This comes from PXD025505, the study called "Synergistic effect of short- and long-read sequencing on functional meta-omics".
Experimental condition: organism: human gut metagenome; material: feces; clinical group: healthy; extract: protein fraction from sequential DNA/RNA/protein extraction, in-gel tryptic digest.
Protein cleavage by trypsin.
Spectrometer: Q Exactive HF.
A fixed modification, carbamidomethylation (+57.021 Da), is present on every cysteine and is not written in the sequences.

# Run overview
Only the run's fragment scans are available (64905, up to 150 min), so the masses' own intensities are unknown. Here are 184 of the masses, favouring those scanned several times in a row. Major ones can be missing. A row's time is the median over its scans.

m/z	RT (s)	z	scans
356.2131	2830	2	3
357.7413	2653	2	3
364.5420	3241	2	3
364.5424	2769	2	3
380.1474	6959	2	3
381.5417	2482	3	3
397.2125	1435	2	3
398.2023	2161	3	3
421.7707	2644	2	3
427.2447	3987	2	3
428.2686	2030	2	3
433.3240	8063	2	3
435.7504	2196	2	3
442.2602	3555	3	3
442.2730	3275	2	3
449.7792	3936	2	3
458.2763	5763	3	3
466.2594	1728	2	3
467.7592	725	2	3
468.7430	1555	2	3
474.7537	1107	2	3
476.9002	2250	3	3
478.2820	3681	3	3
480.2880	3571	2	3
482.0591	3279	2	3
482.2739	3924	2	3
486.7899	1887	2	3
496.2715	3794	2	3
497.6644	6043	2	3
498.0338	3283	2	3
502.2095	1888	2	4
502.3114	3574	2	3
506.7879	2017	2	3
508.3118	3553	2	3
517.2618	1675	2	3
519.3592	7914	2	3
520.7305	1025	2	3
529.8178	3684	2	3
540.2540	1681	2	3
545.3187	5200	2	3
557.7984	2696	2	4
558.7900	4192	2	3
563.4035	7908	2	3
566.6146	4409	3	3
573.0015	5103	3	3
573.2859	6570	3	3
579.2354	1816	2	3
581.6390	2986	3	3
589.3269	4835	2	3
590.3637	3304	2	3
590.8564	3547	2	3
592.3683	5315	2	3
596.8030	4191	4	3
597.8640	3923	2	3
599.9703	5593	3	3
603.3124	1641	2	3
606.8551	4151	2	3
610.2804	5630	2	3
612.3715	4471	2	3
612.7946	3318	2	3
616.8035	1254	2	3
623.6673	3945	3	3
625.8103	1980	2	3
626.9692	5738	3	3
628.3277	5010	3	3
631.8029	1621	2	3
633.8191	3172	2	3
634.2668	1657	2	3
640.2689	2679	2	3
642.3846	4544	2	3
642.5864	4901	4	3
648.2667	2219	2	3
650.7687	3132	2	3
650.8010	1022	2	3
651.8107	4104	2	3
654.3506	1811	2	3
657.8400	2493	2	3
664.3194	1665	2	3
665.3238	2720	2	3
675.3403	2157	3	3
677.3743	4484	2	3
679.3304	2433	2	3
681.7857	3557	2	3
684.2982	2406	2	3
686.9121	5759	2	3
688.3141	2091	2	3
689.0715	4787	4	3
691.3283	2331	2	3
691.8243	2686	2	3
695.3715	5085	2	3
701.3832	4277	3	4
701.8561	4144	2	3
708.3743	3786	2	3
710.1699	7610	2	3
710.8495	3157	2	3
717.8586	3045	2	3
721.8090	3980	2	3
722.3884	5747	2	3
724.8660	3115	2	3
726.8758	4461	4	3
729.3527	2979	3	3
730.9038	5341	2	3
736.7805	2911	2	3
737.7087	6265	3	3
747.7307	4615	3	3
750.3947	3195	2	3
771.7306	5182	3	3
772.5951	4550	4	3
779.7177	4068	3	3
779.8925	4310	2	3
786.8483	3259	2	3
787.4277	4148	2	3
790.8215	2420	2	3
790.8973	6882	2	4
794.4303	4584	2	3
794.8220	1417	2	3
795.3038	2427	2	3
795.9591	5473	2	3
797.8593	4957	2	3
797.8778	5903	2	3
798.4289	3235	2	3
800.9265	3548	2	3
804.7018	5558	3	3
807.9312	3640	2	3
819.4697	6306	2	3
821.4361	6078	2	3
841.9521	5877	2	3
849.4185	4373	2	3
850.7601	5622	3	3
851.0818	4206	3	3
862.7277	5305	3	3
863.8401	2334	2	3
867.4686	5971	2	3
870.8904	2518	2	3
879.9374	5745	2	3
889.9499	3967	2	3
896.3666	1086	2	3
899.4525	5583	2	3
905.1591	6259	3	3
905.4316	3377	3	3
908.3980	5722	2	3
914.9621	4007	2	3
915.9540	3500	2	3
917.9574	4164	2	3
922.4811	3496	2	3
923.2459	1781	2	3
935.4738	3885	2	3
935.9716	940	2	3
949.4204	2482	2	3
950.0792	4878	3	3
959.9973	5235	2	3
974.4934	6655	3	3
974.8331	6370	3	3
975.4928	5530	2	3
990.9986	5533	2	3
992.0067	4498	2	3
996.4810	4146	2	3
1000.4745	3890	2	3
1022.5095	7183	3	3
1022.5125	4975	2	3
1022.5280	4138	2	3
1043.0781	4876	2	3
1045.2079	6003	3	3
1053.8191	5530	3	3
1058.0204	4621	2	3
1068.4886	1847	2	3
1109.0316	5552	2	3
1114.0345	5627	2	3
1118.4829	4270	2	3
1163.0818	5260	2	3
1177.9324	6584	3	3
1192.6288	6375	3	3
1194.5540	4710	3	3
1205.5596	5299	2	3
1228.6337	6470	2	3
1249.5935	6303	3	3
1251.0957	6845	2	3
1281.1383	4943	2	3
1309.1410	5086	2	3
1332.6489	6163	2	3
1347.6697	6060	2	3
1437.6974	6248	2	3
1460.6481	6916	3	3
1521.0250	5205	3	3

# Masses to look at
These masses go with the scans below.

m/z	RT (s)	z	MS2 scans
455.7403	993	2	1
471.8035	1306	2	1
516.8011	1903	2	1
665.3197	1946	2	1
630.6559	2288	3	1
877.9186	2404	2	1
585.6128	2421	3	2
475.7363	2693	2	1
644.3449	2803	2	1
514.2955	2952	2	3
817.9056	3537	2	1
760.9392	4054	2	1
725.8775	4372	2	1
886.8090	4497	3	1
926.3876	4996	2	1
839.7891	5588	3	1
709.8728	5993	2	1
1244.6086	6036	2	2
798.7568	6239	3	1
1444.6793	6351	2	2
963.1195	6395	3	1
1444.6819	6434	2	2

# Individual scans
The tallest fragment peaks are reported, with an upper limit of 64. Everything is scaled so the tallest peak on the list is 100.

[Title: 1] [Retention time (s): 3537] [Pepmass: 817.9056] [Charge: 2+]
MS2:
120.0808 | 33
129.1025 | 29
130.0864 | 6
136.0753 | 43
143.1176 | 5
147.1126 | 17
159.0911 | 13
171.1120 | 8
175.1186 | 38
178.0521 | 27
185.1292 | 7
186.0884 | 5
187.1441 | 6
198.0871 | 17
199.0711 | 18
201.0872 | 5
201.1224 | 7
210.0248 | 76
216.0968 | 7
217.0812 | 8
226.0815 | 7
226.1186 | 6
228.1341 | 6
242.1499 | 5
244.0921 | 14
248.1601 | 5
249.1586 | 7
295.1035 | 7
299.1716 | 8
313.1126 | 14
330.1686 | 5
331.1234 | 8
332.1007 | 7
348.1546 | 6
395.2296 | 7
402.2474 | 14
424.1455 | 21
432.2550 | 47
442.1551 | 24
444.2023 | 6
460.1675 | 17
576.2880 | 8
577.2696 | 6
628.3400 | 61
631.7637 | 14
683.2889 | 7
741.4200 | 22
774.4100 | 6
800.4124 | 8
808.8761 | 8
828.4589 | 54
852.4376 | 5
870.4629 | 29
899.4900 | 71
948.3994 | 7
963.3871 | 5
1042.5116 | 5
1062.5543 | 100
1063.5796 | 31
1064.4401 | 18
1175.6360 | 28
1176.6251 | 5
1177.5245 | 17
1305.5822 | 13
Peak identities: 136.0753 (Y immonium) | 143.1176 (int(VA-28)) | 171.1120 (int(VA)) | 175.1186 (y1) | 199.0711 (int(SE-18)) | 201.1224 (int(SL)) | 216.0968 (a2) | 217.0812 (int(SE)) | 226.0815 (b2-18) | 228.1341 (int(GVA)) | 244.0921 (b2) | 313.1126 (b3-18) | 331.1234 (b3) | 402.2474 (y4) | 442.1551 (b4-18) | 460.1675 (b4) | 628.3400 (y6) | 741.4200 (y7) | 828.4589 (y8) | 899.4900 (y9) | 1062.5543 (y10) | 1175.6360 (y11)
Best hit: ENSEIYASLPEGVAR, 0.99

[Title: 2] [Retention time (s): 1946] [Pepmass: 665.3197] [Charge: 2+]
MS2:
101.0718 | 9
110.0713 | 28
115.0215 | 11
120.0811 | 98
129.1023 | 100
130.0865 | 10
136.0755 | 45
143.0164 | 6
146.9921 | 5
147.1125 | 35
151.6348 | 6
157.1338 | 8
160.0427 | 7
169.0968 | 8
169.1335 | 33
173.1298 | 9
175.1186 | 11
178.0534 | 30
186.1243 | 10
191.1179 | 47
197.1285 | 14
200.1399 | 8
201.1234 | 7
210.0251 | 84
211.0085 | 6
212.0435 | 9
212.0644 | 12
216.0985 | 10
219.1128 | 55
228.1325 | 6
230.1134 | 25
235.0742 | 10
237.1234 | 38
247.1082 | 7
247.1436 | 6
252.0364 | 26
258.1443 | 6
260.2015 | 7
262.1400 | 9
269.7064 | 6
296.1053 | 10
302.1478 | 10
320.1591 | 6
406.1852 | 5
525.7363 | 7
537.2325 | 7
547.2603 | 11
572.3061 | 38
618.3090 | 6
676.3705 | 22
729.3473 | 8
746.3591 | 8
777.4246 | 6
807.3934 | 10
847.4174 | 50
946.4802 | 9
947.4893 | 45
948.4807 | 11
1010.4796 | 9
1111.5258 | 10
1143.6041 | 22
Peak identities: no ion series assigned
Best hit: no confident match

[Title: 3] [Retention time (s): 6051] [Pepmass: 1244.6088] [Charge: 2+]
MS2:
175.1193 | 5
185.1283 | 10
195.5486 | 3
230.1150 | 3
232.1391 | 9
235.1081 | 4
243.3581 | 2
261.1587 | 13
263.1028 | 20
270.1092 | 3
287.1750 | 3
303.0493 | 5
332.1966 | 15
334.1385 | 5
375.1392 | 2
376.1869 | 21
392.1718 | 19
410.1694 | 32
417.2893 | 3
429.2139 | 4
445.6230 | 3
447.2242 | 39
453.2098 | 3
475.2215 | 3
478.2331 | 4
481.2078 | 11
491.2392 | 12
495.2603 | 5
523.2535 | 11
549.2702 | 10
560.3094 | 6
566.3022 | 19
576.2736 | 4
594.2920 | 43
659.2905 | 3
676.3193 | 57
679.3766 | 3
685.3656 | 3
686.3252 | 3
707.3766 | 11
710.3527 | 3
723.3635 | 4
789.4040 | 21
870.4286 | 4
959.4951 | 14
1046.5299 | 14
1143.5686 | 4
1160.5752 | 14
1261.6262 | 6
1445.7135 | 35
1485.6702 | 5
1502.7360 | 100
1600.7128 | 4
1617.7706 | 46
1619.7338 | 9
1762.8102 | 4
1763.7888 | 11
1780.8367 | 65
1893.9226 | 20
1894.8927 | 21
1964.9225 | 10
Peak identities: 175.1193 (y1) | 185.1283 (int(LA)) | 232.1391 (y2) | 235.1081 (a2) | 261.1587 (int(FL)) | 263.1028 (b2) | 270.1092 (int(DGP)) | 332.1966 (int(FLA)) | 375.1392 (y3-17) | 376.1869 (int(DFL)) | 392.1718 (y3) | 410.1694 (b3) | 447.2242 (int(DFLA)) | 491.2392 (y4) | 495.2603 (a4) | 523.2535 (b4) | 576.2736 (b5-18) | 594.2920 (b5) | 659.2905 (y6-17) | 676.3193 (y6) | 679.3766 (a6) | 707.3766 (b6) | 723.3635 (y14^2) | 789.4040 (y7) | 870.4286 (b7) | 959.4951 (y9) | 1046.5299 (y10) | 1143.5686 (y11-17) | 1160.5752 (y11) | 1261.6262 (y12) | 1445.7135 (y14) | 1502.7360 (y15) | 1600.7128 (y16-17) | 1617.7706 (y16) | 1762.8102 (y17-18) | 1763.7888 (y17-17) | 1780.8367 (y17) | 1893.9226 (y18) | 1964.9225 (y19)
Best hit: FDFLAIYDGPSTNSGLIGQVCGR with an M+1 precursor, 0.99

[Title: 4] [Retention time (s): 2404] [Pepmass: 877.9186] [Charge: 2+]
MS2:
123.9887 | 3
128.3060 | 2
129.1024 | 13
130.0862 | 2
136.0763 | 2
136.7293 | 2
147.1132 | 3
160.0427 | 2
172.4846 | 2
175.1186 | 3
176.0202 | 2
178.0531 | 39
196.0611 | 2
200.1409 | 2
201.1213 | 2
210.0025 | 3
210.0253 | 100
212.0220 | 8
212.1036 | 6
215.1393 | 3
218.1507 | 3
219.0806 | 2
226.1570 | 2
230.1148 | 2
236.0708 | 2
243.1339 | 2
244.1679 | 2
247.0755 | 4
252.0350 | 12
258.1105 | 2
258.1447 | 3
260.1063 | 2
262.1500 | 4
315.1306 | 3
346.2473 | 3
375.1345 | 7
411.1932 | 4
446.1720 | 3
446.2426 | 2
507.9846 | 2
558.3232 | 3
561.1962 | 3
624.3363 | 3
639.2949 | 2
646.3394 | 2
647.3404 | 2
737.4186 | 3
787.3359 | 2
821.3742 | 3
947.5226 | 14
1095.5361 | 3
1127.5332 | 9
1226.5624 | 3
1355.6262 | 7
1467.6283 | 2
Peak identities: 129.1024 (y1-18) | 130.0862 (y1-17) | 136.0763 (Y immonium) | 147.1132 (y1) | 200.1409 (y2-18) | 201.1213 (y2-17) | 218.1507 (y2) | 244.1679 (a3) | 346.2473 (y3) | 624.3363 (y5) | 737.4186 (y6) | 821.3742 (y14^2) | 1095.5361 (y9) | 1226.5624 (y10) | 1355.6262 (y11)
Best hit: IGTQEMNEDIYDKAK, 0.90

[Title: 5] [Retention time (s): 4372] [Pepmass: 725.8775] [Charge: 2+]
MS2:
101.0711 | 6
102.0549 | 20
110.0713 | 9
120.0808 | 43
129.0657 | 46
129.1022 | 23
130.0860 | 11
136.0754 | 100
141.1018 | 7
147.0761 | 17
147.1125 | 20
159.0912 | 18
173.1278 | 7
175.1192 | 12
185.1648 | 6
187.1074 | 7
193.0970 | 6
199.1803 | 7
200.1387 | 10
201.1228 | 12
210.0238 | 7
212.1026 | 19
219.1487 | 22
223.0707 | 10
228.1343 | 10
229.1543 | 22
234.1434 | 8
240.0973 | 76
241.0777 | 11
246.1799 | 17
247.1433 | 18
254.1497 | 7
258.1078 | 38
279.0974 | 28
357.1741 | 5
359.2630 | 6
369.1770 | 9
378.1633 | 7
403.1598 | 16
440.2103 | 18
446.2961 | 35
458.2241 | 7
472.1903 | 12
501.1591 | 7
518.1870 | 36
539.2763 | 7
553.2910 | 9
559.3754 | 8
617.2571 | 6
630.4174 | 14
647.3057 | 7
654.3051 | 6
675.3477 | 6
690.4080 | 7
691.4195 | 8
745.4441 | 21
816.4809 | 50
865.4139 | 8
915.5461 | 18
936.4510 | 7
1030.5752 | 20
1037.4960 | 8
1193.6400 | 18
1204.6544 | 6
Peak identities: 101.0711 (Q immonium) | 102.0549 (a1) | 129.1022 (y1-18) | 130.0860 (y1-17) | 136.0754 (Y immonium) | 147.1125 (y1) | 173.1278 (int(IS-28)) | 201.1228 (int(IS)) | 229.1543 (y2-17) | 240.0973 (b2-18) | 246.1799 (y2) | 258.1078 (b2) | 279.0974 (int(YD)) | 357.1741 (int(VADA)) | 359.2630 (y3) | 378.1633 (int(YDV)) | 403.1598 (b3-18) | 446.2961 (y4) | 518.1870 (b4-18) | 559.3754 (y5) | 617.2571 (b5-18) | 630.4174 (y6) | 745.4441 (y7) | 816.4809 (y8) | 915.5461 (y9) | 1030.5752 (y10) | 1193.6400 (y11)
Best hit: EQYDVADAISIVK, 0.99

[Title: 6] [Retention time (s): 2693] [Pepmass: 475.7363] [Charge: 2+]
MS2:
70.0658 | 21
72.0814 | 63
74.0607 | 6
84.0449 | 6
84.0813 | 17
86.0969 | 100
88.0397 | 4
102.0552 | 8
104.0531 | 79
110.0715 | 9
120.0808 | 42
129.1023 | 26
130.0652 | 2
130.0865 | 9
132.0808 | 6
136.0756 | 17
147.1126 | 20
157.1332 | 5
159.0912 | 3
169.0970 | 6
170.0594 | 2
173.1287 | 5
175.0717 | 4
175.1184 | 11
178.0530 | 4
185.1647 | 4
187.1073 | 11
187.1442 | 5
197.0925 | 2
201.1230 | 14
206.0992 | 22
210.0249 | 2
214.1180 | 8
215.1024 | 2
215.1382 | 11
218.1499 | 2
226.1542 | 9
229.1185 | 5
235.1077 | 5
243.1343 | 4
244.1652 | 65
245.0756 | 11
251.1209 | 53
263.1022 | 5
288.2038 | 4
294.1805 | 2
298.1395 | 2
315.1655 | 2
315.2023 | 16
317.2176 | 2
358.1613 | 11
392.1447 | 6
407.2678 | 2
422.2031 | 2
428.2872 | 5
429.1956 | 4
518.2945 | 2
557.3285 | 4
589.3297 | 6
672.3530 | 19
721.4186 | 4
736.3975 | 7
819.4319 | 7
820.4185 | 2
Peak identities: 70.0658 (P immonium) | 84.0449 (E-18 immonium) | 84.0813 (K-17 immonium) | 86.0969 (L/I immonium) | 88.0397 (D immonium) | 102.0552 (E immonium) | 104.0531 (M immonium) | 120.0808 (F immonium) | 129.1023 (y1-18) | 130.0865 (y1-17) | 147.1126 (y1) | 169.0970 (int(AP)) | 215.1382 (int(EI-28)) | 226.1542 (y2-18) | 235.1077 (int(FD-28)) | 243.1343 (int(EI)) | 244.1652 (y2) | 245.0756 (int(DE)) | 251.1209 (a2) | 263.1022 (int(FD)) | 315.2023 (y3) | 358.1613 (int(DEI)) | 392.1447 (int(FDE)) | 428.2872 (y4) | 429.1956 (int(DEIA)) | 557.3285 (y5) | 672.3530 (y6)
Best hit: MFDEIAPK, 0.99

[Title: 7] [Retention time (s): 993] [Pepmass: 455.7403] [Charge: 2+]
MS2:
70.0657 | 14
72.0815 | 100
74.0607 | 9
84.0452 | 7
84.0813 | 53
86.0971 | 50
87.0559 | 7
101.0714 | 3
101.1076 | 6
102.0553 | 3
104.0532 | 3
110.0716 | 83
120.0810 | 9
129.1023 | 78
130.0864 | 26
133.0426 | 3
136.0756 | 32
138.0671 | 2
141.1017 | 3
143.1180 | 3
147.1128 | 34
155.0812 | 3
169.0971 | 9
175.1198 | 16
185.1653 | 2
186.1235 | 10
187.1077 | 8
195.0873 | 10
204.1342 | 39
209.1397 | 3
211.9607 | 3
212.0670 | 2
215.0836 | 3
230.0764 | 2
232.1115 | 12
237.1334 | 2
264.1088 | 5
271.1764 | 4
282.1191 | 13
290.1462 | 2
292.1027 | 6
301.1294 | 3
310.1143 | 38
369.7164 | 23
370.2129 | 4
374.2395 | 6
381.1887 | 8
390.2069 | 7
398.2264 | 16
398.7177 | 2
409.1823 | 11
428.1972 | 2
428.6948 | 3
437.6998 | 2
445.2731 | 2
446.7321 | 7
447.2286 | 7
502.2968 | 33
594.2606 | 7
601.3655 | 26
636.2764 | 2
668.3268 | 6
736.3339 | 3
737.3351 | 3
Peak identities: 72.0815 (V immonium) | 84.0813 (K-17 immonium) | 86.0971 (L/I immonium) | 101.1076 (K immonium) | 110.0716 (H immonium) | 129.1023 (y1-18) | 130.0864 (y1-17) | 147.1128 (y1) | 186.1235 (y2-18) | 187.1077 (y2-17) | 195.0873 (int(GH)) | 204.1342 (y2) | 209.1397 (int(HV-28)) | 237.1334 (int(HV)) | 282.1191 (a3) | 292.1027 (b3-18) | 310.1143 (b3) | 369.7164 (y8^2) | 374.2395 (y4) | 381.1887 (a4) | 398.2264 (y9^2) | 409.1823 (b4) | 445.2731 (y5) | 446.7321 (precursor-18^2) | 447.2286 (precursor-17^2) | 502.2968 (y6) | 594.2606 (b7) | 601.3655 (y7)
Best hit: N[+0.9840]GHVGAGLGK, 0.98

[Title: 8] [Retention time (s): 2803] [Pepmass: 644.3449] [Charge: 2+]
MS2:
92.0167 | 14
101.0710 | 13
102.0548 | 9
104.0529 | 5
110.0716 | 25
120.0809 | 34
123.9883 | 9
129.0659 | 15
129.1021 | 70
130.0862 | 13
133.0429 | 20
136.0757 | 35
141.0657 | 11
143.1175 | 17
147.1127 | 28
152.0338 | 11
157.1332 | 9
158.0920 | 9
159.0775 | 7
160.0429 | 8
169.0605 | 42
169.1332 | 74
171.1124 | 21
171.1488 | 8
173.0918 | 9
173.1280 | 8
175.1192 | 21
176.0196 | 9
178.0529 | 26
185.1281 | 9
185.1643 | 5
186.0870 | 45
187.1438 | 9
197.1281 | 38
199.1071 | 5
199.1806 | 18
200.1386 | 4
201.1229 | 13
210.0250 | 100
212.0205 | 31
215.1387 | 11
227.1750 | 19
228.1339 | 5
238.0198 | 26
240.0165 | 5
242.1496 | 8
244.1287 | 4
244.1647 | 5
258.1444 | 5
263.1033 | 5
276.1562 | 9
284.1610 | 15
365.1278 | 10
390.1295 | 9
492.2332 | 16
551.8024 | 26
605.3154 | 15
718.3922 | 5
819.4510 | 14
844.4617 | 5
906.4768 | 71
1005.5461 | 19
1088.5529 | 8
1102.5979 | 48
Peak identities: 101.0710 (Q immonium) | 102.0548 (E immonium) | 129.1021 (y1-18) | 130.0862 (y1-17) | 147.1127 (y1) | 158.0920 (a2) | 169.0605 (b2-17) | 186.0870 (b2) | 258.1444 (y2-18) | 276.1562 (y2) | 284.1610 (int(PVS)) | 492.2332 (y4) | 551.8024 (y10^2) | 605.3154 (y5) | 718.3922 (y6) | 819.4510 (y7) | 906.4768 (y8) | 1005.5461 (y9) | 1102.5979 (y10)
Best hit: GQPVSTLLSEEK, 0.99

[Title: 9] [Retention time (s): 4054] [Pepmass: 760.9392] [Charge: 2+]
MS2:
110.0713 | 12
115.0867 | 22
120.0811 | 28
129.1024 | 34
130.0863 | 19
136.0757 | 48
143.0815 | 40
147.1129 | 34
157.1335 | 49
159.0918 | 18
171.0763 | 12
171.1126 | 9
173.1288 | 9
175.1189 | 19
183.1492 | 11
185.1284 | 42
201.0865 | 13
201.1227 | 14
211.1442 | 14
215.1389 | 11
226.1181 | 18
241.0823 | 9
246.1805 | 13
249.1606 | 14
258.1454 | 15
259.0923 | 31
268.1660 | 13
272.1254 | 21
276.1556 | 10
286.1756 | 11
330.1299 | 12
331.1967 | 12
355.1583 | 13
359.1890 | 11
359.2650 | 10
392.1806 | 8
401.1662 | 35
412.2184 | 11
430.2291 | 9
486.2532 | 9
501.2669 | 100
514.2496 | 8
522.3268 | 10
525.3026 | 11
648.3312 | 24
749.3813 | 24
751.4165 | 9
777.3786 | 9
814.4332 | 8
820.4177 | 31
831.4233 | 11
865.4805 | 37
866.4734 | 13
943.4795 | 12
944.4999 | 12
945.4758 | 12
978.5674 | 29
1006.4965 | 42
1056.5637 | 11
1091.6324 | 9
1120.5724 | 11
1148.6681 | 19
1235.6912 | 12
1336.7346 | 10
Peak identities: 129.1024 (y1-18) | 130.0863 (y1-17) | 136.0757 (Y immonium) | 147.1129 (y1) | 157.1335 (a2) | 185.1284 (b2) | 246.1805 (y2) | 258.1454 (int(SGL)) | 268.1660 (b3-18) | 286.1756 (b3) | 359.1890 (int(LTSG)) | 359.2650 (y3) | 412.2184 (b5-18) | 430.2291 (b5) | 522.3268 (y4) | 525.3026 (b6-18) | 865.4805 (y7) | 978.5674 (y8) | 1091.6324 (y9) | 1148.6681 (y10) | 1235.6912 (y11) | 1336.7346 (y12)
Best hit: ALTSGLINQTYLVK, 0.99

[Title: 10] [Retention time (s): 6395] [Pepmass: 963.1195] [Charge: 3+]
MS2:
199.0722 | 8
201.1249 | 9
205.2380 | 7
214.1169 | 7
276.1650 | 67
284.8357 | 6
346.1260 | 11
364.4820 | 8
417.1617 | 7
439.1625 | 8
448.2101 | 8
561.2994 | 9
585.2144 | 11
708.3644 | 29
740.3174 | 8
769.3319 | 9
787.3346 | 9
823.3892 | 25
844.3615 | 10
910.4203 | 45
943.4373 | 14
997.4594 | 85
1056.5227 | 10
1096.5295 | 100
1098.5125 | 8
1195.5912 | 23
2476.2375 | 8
Peak identities: 276.1650 (y2) | 346.1260 (int(TED)) | 417.1617 (b4) | 448.2101 (y4) | 561.2994 (y5) | 585.2144 (b6-18) | 708.3644 (y6) | 769.3319 (b8-18) | 787.3346 (b8) | 823.3892 (y7) | 844.3615 (b9) | 910.4203 (y8) | 943.4373 (b10) | 997.4594 (y9) | 1056.5227 (b11) | 1096.5295 (y10) | 1195.5912 (y11)
Best hit: EASEGELAGVLGYTEDAVVSSDFLGDTR, 0.99

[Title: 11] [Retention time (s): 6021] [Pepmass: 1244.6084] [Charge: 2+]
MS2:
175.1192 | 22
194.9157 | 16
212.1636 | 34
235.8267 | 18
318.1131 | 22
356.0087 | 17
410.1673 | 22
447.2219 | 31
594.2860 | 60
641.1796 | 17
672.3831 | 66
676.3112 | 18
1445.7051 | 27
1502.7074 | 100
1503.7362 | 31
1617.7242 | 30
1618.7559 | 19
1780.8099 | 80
Peak identities: 175.1192 (y1) | 410.1673 (b3) | 447.2219 (int(DFLA)) | 594.2860 (b5) | 676.3112 (y6) | 1445.7051 (y14) | 1780.8099 (y17)
Best hit: FDFLAIYDGPSTNSGLIGQVCGR with an M+1 precursor, 0.90

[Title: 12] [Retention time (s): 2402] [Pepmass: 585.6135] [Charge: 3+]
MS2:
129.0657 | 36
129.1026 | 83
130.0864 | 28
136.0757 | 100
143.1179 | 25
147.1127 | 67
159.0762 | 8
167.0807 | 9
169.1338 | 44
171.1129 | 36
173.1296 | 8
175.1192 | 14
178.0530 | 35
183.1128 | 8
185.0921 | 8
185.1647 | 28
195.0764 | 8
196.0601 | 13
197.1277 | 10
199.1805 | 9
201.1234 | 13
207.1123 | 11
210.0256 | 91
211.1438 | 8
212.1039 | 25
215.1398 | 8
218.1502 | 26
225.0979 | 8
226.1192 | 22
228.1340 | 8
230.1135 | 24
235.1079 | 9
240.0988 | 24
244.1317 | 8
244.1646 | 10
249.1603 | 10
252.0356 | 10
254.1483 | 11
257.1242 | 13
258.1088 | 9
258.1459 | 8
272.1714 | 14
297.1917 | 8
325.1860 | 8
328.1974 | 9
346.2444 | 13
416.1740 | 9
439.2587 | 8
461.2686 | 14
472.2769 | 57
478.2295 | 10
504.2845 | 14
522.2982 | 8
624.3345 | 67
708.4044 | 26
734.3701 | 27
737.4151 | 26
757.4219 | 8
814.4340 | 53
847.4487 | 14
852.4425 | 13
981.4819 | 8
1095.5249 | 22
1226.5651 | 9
The same neutral mass as scan 4, in a different charge state and at about the same time. The peaks in common include that scan's y1, y2, y3, y5, y6, y9 and y10.
Peak identities: 129.1026 (y1-18) | 130.0864 (y1-17) | 136.0757 (Y immonium) | 143.1179 (a2) | 147.1127 (y1) | 171.1129 (b2) | 201.1234 (y2-17) | 218.1502 (y2) | 244.1646 (a3) | 254.1483 (b3-18) | 346.2444 (y3) | 416.1740 (int(GTQE)) | 461.2686 (y4) | 478.2295 (int(YDKA)) | 624.3345 (y5) | 737.4151 (y6) | 852.4425 (y7) | 981.4819 (y8) | 1095.5249 (y9) | 1226.5651 (y10)
Best hit: IGTQEMNEDIYDKAK, 0.99

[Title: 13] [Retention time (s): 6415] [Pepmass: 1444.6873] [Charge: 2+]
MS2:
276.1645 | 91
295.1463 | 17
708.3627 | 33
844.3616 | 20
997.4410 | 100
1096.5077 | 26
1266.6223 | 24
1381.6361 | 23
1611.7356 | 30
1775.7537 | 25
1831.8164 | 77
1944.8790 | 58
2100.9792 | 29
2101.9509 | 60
Peak identities: 276.1645 (y2) | 708.3627 (y6) | 844.3616 (b9) | 997.4410 (y9) | 1096.5077 (y10) | 1266.6223 (y12) | 1381.6361 (y13) | 1611.7356 (y15) | 1831.8164 (y17) | 1944.8790 (y18) | 2100.9792 (y20)
Best hit: EASEGELAGVLGYTEDAVVSSDFLGDTR with an M+1 precursor, 0.90

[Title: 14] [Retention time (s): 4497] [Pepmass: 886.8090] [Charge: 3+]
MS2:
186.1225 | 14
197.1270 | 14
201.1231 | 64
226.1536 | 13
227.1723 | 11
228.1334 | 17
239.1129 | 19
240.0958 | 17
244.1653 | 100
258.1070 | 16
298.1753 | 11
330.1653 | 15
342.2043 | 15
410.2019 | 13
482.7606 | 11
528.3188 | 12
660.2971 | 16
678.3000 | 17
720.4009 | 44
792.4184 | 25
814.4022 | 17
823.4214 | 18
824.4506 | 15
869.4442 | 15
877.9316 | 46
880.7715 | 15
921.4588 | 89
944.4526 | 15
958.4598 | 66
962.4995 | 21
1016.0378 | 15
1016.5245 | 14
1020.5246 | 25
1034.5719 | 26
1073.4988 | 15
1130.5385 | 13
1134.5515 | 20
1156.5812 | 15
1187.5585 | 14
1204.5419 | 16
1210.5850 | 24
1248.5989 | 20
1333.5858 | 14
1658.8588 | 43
Peak identities: 201.1231 (b2) | 226.1536 (y2-18) | 244.1653 (y2) | 298.1753 (int(PTV)) | 330.1653 (b3) | 528.3188 (y5) | 792.4184 (y7) | 921.4588 (y8) | 1020.5246 (y9) | 1134.5515 (y10) | 1248.5989 (y11) | 1658.8588 (y15)
Best hit: TVEKGLWGKPTVLNNVETYANVPK with an M+1 precursor, 0.65; or TVEKGLWGKPTVLN[+0.9840]NVETYANVPK, 0.20

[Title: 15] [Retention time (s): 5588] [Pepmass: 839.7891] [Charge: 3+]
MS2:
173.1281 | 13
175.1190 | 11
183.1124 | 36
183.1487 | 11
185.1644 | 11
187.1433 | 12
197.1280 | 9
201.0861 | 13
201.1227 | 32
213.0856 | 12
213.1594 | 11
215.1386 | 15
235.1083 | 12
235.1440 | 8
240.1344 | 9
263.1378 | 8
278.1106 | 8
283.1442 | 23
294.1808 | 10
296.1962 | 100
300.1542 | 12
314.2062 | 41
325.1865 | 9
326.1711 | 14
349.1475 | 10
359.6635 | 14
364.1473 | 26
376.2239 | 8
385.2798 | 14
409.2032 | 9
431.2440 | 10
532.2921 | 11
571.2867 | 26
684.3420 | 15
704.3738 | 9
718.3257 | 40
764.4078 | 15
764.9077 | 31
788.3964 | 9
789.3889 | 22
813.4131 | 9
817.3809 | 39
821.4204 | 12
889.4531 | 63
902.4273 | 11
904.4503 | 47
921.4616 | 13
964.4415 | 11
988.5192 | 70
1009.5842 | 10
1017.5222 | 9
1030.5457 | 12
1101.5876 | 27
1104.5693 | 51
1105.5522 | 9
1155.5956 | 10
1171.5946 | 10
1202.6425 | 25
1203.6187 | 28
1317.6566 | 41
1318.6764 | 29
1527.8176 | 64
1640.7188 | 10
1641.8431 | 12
Peak identities: 173.1281 (a2) | 183.1124 (b2-18) | 185.1644 (int(LV-28)) | 187.1433 (int(TL-28)) | 197.1280 (int(TL-18)) | 201.0861 (int(AE)) | 201.1227 (b2) | 213.1594 (int(LV)) | 215.1386 (int(TL)) | 235.1083 (int(YA)) | 235.1440 (int(VY-28)) | 263.1378 (int(VY)) | 294.1808 (y2) | 296.1962 (b3-18) | 300.1542 (int(AEV)) | 314.2062 (b3) | 325.1865 (int(NPL)) | 326.1711 (int(PLD)) | 364.1473 (int(YAE)) | 376.2239 (int(LVY)) | 431.2440 (y3) | 532.2921 (y4) | 704.3738 (y6) | 764.4078 (y14^2) | 764.9077 (y14^2+i) | 821.4204 (y15^2) | 889.4531 (y8) | 988.5192 (y9) | 1101.5876 (y10) | 1202.6425 (y11) | 1317.6566 (y12) | 1527.8176 (y14) | 1641.8431 (y15)
Best hit: VTLVYAEVNPLDTIVGQTATHFK with an M+1 precursor, 0.99

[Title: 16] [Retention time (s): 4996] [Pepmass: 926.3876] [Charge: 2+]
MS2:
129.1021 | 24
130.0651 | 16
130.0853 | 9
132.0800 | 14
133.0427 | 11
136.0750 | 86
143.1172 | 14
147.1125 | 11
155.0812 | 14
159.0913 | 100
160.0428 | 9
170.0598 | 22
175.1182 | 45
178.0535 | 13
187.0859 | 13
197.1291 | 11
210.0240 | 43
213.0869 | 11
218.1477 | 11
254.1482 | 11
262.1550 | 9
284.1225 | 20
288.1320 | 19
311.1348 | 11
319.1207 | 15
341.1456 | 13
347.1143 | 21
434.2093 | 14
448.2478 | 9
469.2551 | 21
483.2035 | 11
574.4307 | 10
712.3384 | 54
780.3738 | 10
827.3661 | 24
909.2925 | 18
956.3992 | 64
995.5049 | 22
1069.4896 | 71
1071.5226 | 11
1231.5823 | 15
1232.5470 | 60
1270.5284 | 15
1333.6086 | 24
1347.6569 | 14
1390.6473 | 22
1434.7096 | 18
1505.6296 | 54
Peak identities: 133.0427 (C(cam) immonium) | 136.0750 (Y immonium) | 159.0913 (W immonium) | 175.1182 (y1) | 319.1207 (a2) | 347.1143 (b2) | 469.2551 (y3) | 712.3384 (y5) | 827.3661 (y6) | 956.3992 (y7) | 1069.4896 (y8) | 1232.5470 (y9) | 1333.6086 (y10) | 1390.6473 (y11) | 1505.6296 (y12)
Best hit: WCDGTYLEDQDFFR, 0.99

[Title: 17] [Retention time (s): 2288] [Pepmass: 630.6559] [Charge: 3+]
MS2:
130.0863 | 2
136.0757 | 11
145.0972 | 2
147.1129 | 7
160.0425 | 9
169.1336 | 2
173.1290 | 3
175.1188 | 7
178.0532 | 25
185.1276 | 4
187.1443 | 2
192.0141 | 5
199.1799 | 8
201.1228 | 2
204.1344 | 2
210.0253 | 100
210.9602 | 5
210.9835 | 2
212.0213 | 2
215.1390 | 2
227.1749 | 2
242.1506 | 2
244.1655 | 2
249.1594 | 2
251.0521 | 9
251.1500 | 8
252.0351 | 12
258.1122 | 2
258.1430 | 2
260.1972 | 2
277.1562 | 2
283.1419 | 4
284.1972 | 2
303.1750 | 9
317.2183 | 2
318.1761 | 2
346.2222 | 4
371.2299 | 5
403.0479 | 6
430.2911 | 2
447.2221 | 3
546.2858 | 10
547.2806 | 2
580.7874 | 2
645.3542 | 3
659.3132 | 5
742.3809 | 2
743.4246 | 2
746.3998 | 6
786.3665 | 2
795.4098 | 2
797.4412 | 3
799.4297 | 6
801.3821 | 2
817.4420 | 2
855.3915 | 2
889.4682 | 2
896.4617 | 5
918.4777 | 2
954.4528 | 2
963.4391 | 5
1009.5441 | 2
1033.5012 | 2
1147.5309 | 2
Peak identities: 130.0863 (y1-17) | 147.1129 (y1) | 204.1344 (y2) | 258.1122 (b3) | 318.1761 (y3) | 447.2221 (y4) | 546.2858 (y5) | 645.3542 (y6) | 746.3998 (y7) | 786.3665 (b8) | 799.4297 (y8-18) | 817.4420 (y8) | 855.3915 (b9-18) | 918.4777 (y9) | 954.4528 (b10-18)
Best hit: AGEDVKDASVTATVVENGK, 0.90

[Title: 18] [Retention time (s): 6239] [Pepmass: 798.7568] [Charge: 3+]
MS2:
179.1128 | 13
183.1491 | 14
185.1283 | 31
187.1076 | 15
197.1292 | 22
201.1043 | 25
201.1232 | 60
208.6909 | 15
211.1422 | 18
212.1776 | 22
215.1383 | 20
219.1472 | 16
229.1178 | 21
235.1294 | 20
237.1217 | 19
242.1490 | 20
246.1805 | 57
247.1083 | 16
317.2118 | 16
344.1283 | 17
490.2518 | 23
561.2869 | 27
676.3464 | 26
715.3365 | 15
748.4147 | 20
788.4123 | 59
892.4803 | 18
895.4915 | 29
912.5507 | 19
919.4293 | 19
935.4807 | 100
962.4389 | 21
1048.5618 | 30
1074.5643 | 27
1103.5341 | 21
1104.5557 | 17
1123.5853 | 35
Peak identities: 185.1283 (b2) | 242.1490 (b3) | 246.1805 (y2) | 490.2518 (y4) | 561.2869 (y5) | 788.4123 (y7) | 935.4807 (y8) | 1048.5618 (y9) | 1103.5341 (b10)
Best hit: AIGFENDKDILEIFNLAEDVK with an M+1 precursor, 0.90

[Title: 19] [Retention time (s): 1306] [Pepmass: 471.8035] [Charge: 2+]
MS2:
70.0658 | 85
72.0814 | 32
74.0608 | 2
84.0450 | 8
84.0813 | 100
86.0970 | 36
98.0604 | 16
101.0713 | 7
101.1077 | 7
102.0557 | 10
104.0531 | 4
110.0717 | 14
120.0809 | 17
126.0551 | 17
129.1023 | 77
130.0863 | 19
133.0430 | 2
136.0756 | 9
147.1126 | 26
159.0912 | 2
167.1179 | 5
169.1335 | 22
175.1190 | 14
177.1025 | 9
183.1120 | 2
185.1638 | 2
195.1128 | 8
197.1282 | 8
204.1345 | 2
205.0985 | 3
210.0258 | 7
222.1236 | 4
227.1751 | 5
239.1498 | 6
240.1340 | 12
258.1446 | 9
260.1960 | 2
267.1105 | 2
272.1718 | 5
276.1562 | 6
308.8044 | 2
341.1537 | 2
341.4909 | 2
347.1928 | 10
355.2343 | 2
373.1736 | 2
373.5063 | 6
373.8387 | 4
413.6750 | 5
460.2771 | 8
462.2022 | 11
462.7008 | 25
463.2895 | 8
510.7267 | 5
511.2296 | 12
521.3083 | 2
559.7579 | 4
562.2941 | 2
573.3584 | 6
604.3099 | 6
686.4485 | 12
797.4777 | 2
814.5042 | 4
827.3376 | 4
Peak identities: 84.0450 (E-18 immonium) | 84.0813 (K-17 immonium) | 86.0970 (L/I immonium) | 101.0713 (Q immonium) | 101.1077 (a1) | 102.0557 (E immonium) | 129.1023 (y1-18) | 130.0863 (y1-17) | 147.1126 (y1) | 239.1498 (b2-18) | 240.1340 (b2-17) | 258.1446 (y2-18) | 276.1562 (y2) | 347.1928 (y3) | 355.2343 (int(QLL)) | 460.2771 (y4) | 463.2895 (precursor-17^2) | 573.3584 (y5) | 686.4485 (y6) | 797.4777 (y7-17) | 814.5042 (y7)
Best hit: KQLLLAEK, 0.99

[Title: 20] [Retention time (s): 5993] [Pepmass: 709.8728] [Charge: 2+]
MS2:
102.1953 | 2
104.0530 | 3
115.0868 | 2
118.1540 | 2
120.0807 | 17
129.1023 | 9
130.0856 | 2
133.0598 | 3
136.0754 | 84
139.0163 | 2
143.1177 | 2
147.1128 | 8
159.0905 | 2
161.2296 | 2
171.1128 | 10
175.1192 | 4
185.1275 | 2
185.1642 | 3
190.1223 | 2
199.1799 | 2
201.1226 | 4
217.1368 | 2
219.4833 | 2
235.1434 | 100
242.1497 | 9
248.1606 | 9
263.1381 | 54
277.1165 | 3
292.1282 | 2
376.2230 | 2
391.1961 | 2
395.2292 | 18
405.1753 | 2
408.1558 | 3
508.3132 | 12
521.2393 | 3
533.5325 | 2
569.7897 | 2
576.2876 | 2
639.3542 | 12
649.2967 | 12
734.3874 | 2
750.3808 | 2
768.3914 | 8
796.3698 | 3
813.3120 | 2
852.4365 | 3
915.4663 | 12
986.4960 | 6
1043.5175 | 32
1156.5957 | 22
Peak identities: 104.0530 (M immonium) | 120.0807 (F immonium) | 129.1023 (y1-18) | 130.0856 (y1-17) | 136.0754 (Y immonium) | 143.1177 (int(IG-28)) | 147.1128 (y1) | 171.1128 (int(IG)) | 235.1434 (a2) | 242.1497 (int(IGA)) | 248.1606 (y2) | 263.1381 (b2) | 277.1165 (int(FE)) | 376.2230 (b3) | 395.2292 (y3) | 405.1753 (int(GAFE)) | 408.1558 (int(FEM)) | 508.3132 (y4) | 521.2393 (int(FEML)) | 639.3542 (y5) | 750.3808 (y6-18) | 768.3914 (y6) | 915.4663 (y7) | 986.4960 (y8) | 1043.5175 (y9) | 1156.5957 (y10)
Best hit: YVIGAFEMLFTK, 0.99

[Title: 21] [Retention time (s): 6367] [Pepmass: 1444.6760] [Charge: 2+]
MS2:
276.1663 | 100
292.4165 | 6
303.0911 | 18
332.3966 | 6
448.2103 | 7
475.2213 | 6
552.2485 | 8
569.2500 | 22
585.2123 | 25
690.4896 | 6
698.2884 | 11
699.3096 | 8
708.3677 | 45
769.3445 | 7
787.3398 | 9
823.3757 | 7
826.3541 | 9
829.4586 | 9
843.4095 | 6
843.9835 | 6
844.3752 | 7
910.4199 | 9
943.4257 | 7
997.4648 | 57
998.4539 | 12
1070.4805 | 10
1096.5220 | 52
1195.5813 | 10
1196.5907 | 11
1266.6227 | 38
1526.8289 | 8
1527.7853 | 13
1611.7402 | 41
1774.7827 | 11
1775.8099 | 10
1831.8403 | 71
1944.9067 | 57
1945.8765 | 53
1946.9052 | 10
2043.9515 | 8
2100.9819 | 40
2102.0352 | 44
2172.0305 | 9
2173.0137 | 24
Peak identities: 276.1663 (y2) | 448.2103 (y4) | 585.2123 (b6-18) | 698.2884 (b7-18) | 708.3677 (y6) | 769.3445 (b8-18) | 787.3398 (b8) | 823.3757 (y7) | 826.3541 (b9-18) | 844.3752 (b9) | 910.4199 (y8) | 943.4257 (b10) | 997.4648 (y9) | 1096.5220 (y10) | 1195.5813 (y11) | 1196.5907 (y11+i) | 1266.6227 (y12) | 1611.7402 (y15) | 1774.7827 (y16) | 1831.8403 (y17) | 1944.9067 (y18) | 2043.9515 (y19) | 2100.9819 (y20) | 2172.0305 (y21)
Best hit: EASEGELAGVLGYTEDAVVSSDFLGDTR with an M+1 precursor, 0.99

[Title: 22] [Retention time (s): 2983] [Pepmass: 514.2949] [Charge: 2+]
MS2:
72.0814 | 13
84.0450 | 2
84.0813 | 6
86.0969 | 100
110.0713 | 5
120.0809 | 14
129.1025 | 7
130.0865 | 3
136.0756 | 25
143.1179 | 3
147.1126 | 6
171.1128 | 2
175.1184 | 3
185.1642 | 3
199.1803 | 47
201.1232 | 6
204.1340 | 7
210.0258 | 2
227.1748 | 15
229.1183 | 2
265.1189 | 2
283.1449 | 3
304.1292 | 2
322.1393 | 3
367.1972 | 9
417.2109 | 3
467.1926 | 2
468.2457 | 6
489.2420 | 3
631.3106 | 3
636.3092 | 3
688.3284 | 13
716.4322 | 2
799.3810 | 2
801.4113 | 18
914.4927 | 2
Peak identities: 84.0813 (K-17 immonium) | 86.0969 (L/I immonium) | 129.1025 (y1-18) | 130.0865 (y1-17) | 136.0756 (Y immonium) | 143.1179 (int(IG-28)) | 147.1126 (y1) | 171.1128 (int(IG)) | 199.1803 (a2) | 204.1340 (y2) | 227.1748 (b2) | 265.1189 (int(YT)) | 304.1292 (int(GYT-18)) | 322.1393 (int(GYT)) | 367.1972 (y3) | 468.2457 (y4) | 631.3106 (y5) | 688.3284 (y6) | 801.4113 (y7) | 914.4927 (y8)
Best hit: IIIGYTYGK, 0.99

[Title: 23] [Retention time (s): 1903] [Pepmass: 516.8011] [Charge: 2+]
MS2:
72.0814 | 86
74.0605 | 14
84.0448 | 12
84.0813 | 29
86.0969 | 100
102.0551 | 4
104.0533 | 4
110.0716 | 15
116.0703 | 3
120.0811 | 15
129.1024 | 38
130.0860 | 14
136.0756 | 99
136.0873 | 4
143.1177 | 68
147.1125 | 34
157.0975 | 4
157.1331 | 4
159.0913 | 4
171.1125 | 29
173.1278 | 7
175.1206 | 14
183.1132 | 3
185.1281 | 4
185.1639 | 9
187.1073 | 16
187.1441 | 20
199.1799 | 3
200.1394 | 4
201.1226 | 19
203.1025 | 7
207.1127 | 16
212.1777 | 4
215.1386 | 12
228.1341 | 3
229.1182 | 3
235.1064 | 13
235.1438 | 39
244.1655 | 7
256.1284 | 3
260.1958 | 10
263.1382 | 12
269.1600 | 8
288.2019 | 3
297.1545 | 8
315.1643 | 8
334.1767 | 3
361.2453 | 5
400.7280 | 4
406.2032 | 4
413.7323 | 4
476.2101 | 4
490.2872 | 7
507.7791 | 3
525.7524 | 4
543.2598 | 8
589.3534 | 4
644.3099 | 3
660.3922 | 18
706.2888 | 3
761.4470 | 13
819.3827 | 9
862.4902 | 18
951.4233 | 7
Peak identities: 72.0814 (V immonium) | 74.0605 (T immonium) | 84.0448 (E-18 immonium) | 84.0813 (K-17 immonium) | 86.0969 (L/I immonium) | 102.0551 (E immonium) | 129.1024 (y1-18) | 130.0860 (y1-17) | 143.1177 (a2) | 147.1125 (y1) | 171.1125 (b2) | 173.1278 (int(VT-28)) | 183.1132 (int(VT-18)) | 187.1441 (int(TI-28)) | 201.1226 (int(VT)) | 203.1025 (int(TT)) | 215.1386 (int(TI)) | 229.1182 (int(VE)) | 244.1655 (a3) | 260.1958 (y2) | 361.2453 (y3) | 490.2872 (y4) | 589.3534 (y5) | 660.3922 (y6) | 761.4470 (y7) | 862.4902 (y8)
Best hit: AVTTAVETIK, 0.99

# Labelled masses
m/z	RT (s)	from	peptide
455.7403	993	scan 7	N[+0.9840]GHVGAGLGK
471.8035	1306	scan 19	KQLLLAEK
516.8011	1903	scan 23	AVTTAVETIK
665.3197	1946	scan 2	not assigned
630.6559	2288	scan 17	AGEDVKDASVTATVVENGK
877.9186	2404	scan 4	IGTQEMNEDIYDKAK
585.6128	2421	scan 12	IGTQEMNEDIYDKAK
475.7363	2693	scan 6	MFDEIAPK
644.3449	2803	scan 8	GQPVSTLLSEEK
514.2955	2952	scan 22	IIIGYTYGK
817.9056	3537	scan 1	ENSEIYASLPEGVAR
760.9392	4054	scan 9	ALTSGLINQTYLVK
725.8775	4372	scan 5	EQYDVADAISIVK
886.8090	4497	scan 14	TVEKGLWGKPTVLNNVETYANVPK with an M+1 precursor (uncertain)
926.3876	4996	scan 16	WCDGTYLEDQDFFR
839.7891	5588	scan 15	VTLVYAEVNPLDTIVGQTATHFK with an M+1 precursor
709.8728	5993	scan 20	YVIGAFEMLFTK
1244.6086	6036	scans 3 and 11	FDFLAIYDGPSTNSGLIGQVCGR with an M+1 precursor
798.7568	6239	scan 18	AIGFENDKDILEIFNLAEDVK with an M+1 precursor
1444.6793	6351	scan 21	EASEGELAGVLGYTEDAVVSSDFLGDTR with an M+1 precursor
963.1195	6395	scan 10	EASEGELAGVLGYTEDAVVSSDFLGDTR
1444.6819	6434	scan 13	EASEGELAGVLGYTEDAVVSSDFLGDTR with an M+1 precursor